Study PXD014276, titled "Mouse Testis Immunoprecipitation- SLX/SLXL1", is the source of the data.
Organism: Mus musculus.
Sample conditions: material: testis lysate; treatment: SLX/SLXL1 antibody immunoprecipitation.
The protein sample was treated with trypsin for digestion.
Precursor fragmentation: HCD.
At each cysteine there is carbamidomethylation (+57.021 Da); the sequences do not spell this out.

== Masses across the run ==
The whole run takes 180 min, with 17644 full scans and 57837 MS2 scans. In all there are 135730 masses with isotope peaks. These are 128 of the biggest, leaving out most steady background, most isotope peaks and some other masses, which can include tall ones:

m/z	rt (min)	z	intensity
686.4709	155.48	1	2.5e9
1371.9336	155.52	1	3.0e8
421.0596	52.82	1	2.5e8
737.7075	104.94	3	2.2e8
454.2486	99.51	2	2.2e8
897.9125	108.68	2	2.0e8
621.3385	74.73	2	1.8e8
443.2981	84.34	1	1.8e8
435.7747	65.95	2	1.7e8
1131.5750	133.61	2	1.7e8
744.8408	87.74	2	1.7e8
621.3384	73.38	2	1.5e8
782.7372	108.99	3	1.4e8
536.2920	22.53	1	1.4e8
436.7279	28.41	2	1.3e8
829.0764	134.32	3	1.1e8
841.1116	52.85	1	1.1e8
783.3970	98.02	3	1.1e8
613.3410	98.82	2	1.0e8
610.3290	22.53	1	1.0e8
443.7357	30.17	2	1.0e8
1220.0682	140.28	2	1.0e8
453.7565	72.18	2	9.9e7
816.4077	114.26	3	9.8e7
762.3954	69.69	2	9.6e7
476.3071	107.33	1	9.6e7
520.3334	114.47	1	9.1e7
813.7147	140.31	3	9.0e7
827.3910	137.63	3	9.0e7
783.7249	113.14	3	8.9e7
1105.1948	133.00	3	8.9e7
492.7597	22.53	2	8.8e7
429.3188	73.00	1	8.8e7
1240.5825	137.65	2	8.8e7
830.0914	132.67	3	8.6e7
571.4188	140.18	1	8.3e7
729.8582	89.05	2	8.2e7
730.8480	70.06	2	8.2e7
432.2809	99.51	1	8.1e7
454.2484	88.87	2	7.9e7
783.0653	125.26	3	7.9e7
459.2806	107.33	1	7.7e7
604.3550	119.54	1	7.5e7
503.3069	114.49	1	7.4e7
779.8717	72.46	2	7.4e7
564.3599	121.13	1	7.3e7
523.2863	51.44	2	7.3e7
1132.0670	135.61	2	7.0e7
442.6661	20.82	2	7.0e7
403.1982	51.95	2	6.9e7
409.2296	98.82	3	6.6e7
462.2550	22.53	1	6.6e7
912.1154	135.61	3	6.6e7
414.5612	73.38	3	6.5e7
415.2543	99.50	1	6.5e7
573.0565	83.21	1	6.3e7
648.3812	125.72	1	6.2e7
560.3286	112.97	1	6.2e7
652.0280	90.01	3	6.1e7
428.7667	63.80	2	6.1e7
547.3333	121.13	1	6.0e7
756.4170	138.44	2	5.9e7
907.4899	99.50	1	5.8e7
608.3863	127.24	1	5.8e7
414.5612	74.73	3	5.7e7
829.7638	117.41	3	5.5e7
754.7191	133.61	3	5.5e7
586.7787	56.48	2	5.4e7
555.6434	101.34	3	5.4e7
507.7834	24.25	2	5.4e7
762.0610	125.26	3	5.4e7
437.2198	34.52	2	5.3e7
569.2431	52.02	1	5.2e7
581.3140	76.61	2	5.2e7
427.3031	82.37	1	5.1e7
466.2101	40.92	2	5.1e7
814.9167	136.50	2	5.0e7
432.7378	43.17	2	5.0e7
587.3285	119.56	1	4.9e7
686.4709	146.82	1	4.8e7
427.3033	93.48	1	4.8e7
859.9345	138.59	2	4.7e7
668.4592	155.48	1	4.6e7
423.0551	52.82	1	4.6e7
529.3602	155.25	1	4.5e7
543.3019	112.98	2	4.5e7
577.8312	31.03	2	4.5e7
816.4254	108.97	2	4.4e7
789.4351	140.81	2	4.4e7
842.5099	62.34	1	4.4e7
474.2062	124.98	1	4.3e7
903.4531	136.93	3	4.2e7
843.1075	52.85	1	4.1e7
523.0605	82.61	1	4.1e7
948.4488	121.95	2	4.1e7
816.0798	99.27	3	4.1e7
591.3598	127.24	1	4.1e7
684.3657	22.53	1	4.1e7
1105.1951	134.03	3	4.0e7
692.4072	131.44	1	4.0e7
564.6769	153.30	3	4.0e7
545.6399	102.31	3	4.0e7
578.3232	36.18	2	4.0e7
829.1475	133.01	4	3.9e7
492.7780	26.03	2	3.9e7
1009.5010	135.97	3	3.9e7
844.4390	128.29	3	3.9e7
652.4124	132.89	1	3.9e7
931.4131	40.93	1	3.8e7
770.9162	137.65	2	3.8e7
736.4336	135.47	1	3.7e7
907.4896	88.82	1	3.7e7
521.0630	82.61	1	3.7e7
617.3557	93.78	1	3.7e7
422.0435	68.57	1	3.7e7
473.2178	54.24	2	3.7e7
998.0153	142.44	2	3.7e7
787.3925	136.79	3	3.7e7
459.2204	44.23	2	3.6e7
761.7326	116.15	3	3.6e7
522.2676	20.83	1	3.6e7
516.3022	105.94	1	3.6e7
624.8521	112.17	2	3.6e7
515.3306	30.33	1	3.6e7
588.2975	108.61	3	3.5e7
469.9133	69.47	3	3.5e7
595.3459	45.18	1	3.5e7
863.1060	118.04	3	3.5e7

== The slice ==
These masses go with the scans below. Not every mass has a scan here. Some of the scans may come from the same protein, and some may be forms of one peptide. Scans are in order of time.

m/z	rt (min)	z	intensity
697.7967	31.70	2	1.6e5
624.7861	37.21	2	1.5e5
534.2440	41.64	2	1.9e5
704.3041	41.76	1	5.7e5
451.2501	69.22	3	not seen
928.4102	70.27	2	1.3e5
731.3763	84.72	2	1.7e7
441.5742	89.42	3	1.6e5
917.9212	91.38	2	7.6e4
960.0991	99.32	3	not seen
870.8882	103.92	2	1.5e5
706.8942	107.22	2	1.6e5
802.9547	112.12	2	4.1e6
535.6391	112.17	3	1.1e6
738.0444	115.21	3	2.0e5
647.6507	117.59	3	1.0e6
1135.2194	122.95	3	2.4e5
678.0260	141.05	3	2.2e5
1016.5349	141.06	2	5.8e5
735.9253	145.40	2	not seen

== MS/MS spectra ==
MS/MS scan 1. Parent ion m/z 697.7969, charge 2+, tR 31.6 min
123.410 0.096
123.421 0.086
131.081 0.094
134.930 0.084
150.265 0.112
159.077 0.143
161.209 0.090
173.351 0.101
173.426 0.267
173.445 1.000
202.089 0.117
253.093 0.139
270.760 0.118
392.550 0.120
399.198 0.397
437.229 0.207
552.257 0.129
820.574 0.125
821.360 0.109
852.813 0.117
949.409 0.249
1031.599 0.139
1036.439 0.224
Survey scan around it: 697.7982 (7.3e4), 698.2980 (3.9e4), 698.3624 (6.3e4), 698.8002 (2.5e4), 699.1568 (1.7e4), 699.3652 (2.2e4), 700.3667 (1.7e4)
Labelled peaks:
821.360	y7
949.409	y9
1036.439	y10
159.077	b2
131.081	a2
Call: SAEASGADCGDVQK (90%)

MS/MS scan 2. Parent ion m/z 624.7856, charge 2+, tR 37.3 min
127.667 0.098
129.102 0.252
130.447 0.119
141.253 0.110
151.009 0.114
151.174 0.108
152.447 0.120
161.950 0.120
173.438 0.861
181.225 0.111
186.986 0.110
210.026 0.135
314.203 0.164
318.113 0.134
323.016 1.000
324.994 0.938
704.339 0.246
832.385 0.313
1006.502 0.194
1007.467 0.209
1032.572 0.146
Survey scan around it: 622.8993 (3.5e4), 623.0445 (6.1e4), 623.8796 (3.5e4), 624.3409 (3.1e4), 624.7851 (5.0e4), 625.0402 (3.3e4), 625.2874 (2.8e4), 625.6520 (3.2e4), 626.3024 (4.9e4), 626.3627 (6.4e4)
Labelled peaks:
704.339	y6
832.385	y7
318.113	b3
Call: MGEVQTAQDNR (90%)

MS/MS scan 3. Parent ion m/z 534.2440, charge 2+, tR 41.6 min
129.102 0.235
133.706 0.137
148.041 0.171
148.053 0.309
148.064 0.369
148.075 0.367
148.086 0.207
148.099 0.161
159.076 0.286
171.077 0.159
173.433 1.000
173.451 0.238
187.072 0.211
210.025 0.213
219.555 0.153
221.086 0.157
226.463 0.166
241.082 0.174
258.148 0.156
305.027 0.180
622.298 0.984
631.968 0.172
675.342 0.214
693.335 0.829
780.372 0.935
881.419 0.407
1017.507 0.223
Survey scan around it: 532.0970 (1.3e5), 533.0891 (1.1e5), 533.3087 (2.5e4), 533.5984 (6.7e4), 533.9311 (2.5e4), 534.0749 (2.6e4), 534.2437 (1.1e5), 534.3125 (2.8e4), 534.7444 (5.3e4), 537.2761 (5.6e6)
Labelled peaks:
622.298	y5
693.335	y6
780.372	y7
881.419	y8
187.072	b2
159.076	a2
Call: DATSASSICR (90%)

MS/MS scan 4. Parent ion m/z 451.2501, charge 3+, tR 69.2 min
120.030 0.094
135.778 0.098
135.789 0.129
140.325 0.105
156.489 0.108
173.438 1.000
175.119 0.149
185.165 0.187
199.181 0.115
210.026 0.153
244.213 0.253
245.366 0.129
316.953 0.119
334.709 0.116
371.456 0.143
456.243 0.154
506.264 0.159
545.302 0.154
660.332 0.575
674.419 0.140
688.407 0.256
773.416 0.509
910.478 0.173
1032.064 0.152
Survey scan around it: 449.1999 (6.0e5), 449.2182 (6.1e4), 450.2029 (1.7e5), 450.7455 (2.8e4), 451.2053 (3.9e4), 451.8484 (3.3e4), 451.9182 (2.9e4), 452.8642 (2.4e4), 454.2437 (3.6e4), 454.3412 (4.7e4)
Labelled peaks:
175.119	y1
545.302	y4
660.332	y5
773.416	y6
910.478	y7
506.264	y8++
199.181	a2
Call: LLNTHIDELQR (99%)

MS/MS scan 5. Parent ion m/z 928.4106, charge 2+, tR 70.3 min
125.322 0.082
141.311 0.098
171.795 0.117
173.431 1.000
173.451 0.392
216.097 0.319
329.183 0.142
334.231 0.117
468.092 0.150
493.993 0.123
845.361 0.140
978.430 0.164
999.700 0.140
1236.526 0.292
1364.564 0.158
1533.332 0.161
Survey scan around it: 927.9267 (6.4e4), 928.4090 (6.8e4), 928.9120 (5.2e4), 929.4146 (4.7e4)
Labelled peaks:
978.430	y8
1236.526	y10
1364.564	y11
216.097	b2
329.183	b3
Call: SQLYQEEGLCSEQER (90%)

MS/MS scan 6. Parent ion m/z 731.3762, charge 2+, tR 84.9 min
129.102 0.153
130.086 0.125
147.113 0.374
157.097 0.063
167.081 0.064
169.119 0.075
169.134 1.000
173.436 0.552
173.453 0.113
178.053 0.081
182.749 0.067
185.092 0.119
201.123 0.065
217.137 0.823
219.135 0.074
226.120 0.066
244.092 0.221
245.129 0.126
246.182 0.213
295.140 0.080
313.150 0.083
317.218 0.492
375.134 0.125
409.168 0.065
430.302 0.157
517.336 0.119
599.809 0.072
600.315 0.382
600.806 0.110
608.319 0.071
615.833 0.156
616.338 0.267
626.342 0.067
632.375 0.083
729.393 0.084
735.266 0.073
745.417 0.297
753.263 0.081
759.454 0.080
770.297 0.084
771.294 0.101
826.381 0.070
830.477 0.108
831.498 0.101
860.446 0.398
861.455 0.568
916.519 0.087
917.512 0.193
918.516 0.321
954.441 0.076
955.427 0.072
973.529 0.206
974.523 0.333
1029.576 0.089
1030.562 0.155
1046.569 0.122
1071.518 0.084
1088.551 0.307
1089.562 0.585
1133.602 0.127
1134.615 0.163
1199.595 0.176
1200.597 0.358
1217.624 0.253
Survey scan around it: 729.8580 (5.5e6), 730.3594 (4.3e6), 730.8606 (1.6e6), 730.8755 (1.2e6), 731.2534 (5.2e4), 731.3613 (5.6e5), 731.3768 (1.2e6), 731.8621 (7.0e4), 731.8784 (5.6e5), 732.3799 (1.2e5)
Labelled peaks:
147.113	y1
246.182	y2
317.218	y3
430.302	y4
517.336	y5
745.417	y7
860.446	y8
973.529	y9
1088.551	y10
245.129	b2
129.102	y1-H2O
130.086	y1-NH3
1071.518	y10-NH3
1199.595	y11-NH3
599.809	y11-H2O++
217.137	a2
375.134	internal MQD
600.315	y11-H2O++ iso1
861.455	y8 iso1
974.523	y9 iso1
1089.562	y10 iso1
1200.597	y11-NH3 iso1
Call: LMQDLDNNSIAVK with an M+1 precursor (90%)

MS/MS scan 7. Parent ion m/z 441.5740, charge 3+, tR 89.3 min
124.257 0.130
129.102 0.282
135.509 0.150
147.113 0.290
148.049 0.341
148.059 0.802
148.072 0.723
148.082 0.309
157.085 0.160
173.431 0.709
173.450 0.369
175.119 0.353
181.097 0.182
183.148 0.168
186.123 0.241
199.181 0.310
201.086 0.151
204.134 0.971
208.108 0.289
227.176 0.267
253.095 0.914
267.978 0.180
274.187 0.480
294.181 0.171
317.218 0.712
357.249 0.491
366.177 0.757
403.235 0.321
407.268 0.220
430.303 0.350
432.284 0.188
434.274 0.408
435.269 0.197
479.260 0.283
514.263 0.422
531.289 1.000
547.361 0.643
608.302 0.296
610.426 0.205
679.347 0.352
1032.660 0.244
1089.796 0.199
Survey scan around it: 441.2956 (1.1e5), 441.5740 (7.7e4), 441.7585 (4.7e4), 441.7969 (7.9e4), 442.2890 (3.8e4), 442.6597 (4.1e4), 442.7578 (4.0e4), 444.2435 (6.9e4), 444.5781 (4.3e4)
Labelled peaks:
175.119	y1
274.187	y2
403.235	y3
531.289	y4
253.095	b2
366.177	b3
479.260	b4
608.302	b5
679.347	b6
514.263	y4-NH3
Call: DHIIEALQEVR (99%)

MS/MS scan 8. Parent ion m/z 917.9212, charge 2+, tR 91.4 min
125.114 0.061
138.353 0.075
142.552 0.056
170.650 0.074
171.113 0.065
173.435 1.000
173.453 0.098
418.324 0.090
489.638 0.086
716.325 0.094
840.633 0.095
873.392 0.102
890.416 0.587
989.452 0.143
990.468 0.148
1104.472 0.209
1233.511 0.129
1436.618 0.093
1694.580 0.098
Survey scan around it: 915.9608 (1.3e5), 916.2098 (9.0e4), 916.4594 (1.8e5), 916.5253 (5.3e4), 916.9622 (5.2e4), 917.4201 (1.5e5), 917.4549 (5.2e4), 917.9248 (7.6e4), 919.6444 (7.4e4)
Labelled peaks: nothing assigned
Call: unidentified

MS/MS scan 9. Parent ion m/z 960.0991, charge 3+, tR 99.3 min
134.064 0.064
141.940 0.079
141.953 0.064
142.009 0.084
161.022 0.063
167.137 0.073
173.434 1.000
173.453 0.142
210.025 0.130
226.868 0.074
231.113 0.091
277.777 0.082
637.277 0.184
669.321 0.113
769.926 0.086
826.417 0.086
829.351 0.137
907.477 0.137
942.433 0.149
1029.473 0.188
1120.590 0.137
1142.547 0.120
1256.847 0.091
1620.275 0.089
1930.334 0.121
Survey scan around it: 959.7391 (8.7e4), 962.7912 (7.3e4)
Labelled peaks:
669.321	y6
829.351	y7
942.433	y8
1029.473	y9
1142.547	y10
637.277	b6
Call: ANDAHQPSGPCALDDSVISLCGSSQYK with an M+1 precursor (60%)

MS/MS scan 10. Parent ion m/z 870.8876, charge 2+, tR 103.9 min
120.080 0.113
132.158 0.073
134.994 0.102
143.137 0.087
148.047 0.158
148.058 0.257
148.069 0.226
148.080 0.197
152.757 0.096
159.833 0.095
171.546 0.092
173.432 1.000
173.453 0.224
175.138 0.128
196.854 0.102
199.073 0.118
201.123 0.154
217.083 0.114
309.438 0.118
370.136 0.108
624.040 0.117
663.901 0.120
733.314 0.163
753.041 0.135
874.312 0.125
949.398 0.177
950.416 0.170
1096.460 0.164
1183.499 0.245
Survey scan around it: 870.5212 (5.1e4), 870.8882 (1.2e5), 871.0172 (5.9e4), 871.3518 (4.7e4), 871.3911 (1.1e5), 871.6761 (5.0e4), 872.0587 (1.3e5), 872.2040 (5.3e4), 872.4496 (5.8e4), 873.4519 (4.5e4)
Labelled peaks:
733.314	y6
949.398	y8
1096.460	y9
1183.499	y10
201.123	a2
120.080	imm(F)
Call: DLSELSFSENQDSNR (90%)

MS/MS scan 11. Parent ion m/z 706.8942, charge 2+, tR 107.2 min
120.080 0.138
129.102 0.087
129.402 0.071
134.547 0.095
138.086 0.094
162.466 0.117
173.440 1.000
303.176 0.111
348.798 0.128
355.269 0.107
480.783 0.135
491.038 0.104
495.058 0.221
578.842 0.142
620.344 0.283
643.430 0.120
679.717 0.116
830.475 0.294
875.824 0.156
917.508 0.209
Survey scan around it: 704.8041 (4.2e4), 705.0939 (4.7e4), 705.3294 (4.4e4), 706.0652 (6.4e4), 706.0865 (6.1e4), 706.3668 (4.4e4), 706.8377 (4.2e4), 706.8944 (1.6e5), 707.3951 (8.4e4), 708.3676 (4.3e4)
Labelled peaks:
620.344	y5
830.475	y7
917.508	y8
129.102	y1-H2O
120.080	imm(F)
Call: SPTPLSPLPFQTK (90%)

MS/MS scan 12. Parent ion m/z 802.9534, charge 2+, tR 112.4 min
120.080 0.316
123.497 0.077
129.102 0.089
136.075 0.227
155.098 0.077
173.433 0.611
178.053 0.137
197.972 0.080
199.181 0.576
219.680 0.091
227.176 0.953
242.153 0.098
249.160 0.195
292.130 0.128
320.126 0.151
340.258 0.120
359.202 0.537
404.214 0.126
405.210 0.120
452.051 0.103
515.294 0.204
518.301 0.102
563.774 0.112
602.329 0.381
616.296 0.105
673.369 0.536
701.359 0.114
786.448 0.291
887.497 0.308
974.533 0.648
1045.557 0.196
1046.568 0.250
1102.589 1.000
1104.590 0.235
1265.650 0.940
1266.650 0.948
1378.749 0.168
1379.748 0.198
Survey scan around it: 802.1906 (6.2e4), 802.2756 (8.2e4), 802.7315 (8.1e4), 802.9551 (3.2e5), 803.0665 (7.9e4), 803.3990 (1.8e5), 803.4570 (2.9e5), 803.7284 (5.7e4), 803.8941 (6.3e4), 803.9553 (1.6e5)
Labelled peaks:
1378.749	y11
227.176	b2
887.497	b7
974.533	b8
1104.590	y9-H2O
199.181	a2
1379.748	y11 iso1
Call: ILKQICMSIQRSK (90%)

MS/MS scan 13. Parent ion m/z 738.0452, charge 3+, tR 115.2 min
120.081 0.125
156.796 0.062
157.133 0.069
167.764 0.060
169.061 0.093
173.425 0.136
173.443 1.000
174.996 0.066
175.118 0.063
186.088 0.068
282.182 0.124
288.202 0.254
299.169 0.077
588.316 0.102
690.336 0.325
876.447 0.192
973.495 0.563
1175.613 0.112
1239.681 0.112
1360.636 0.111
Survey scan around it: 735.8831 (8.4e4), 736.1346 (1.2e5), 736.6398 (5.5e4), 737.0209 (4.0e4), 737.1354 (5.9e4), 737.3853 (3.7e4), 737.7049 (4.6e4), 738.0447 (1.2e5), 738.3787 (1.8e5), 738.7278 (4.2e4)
Labelled peaks:
175.118	y1
288.202	y2
690.336	y6
876.447	y8
973.495	y9
1360.636	y13
186.088	b2
169.061	b2-NH3
120.081	imm(F)
Call: GQGFLIHVGGLCPSVSEADLR (90%)

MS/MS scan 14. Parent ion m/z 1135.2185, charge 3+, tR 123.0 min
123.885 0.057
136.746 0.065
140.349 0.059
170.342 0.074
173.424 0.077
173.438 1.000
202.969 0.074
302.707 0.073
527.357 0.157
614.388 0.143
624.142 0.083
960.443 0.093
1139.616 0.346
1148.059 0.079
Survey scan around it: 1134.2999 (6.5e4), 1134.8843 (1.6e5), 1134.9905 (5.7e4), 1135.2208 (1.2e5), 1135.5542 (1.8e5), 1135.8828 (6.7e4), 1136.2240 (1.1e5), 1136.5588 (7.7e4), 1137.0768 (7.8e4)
Labelled peaks:
527.357	y5
614.388	y6
1139.616	y11
Call: LMKDEACSLSGANSELDNQSLPDVDVSPGLLK with an M+1 precursor (55%)

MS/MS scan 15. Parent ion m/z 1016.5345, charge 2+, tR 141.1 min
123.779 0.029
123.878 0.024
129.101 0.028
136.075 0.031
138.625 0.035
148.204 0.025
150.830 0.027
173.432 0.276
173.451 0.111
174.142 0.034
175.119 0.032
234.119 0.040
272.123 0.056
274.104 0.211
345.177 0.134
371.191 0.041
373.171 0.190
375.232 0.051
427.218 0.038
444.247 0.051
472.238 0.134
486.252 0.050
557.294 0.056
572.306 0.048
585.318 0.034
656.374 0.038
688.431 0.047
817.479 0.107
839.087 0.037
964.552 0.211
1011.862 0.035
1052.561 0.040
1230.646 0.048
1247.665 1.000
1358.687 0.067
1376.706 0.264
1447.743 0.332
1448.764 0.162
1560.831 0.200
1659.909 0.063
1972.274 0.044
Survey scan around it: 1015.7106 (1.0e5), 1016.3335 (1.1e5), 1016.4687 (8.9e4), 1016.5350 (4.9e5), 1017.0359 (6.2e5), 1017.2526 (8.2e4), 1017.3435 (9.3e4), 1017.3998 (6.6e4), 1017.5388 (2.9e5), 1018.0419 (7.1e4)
Labelled peaks:
175.119	y1
375.232	y3
688.431	y6
817.479	y7
964.552	y8
1247.665	y11
1376.706	y12
1447.743	y13
1560.831	y14
1659.909	y15
274.104	b3
373.171	b4
472.238	b5
585.318	b6
656.374	b7
1230.646	y11-NH3
1358.687	y12-H2O
345.177	a4
444.247	a5
272.123	internal GDV
371.191	internal GDVV
Call: TGDVVLAEPADFESLLLSR (90%)

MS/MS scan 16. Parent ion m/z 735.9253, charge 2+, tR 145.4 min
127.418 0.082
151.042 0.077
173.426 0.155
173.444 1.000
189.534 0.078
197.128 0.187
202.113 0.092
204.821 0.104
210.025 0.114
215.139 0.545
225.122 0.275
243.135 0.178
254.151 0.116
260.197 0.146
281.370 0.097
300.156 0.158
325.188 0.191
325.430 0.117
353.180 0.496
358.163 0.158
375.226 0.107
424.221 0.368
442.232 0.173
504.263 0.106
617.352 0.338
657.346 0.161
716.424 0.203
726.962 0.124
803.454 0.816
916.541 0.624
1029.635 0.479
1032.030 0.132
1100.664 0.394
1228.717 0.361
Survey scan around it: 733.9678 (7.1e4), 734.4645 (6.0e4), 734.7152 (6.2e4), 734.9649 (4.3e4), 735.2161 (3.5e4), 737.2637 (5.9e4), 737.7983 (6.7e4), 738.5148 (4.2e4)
Labelled peaks:
260.197	y2
375.226	y3
504.263	y4
617.352	y5
716.424	y6
803.454	y7
916.541	y8
1029.635	y9
1100.664	y10
1228.717	y12
243.135	b2
300.156	b3
442.232	b5
225.122	b2-H2O
353.180	b4-H2O
424.221	b5-H2O
215.139	a2
358.163	internal LED
Call: ELGAALLSVLEDLK (99%)

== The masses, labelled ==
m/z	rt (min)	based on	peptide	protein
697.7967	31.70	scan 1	SAEASGADCGDVQK	Rbm44
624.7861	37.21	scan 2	MGEVQTAQDNR	Deup1
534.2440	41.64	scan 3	DATSASSICR	Rbm44
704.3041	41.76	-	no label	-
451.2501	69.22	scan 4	LLNTHIDELQR	Deup1
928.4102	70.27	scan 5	SQLYQEEGLCSEQER	Deup1
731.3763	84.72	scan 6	LMQDLDNNSIAVK with an M+1 precursor	Pcm1
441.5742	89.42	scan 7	DHIIEALQEVR	Rbm44
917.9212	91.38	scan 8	no label	-
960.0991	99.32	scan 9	ANDAHQPSGPCALDDSVISLCGSSQYK with an M+1 precursor (uncertain)	Rbm44, if the peptide is right
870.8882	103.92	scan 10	DLSELSFSENQDSNR	Rbm44
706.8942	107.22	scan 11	SPTPLSPLPFQTK	Deup1
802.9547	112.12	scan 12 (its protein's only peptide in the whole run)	ILKQICMSIQRSK	Eif5 (rests on one peptide)
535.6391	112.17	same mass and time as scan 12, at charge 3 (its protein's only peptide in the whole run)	ILKQICMSIQRSK	Eif5 (rests on one peptide)
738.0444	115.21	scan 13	GQGFLIHVGGLCPSVSEADLR	Rbm44
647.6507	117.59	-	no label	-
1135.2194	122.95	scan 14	LMKDEACSLSGANSELDNQSLPDVDVSPGLLK with an M+1 precursor (uncertain)	Rbm44, if the peptide is right
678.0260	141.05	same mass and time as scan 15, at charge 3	TGDVVLAEPADFESLLLSR	-
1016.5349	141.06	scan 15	TGDVVLAEPADFESLLLSR	-
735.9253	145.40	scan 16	ELGAALLSVLEDLK	Rbm44

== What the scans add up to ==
- Scans 1, 3, 7, 10, 13 and 16: 6 peptides of RNA-binding protein 44 (Rbm44, Q3V089). These scans cover residues 74-88, 157-170, 610-623, 789-809, 893-902 and 974-984 of its 1013 residues. Scans 9 and 14 may belong here too.
- Scans 2, 4, 5 and 11: 4 peptides of Deuterosome assembly protein 1 (Deup1, Q7M6Y5). These scans cover residues 299-309, 349-363, 516-528 and 573-583 of its 601 residues.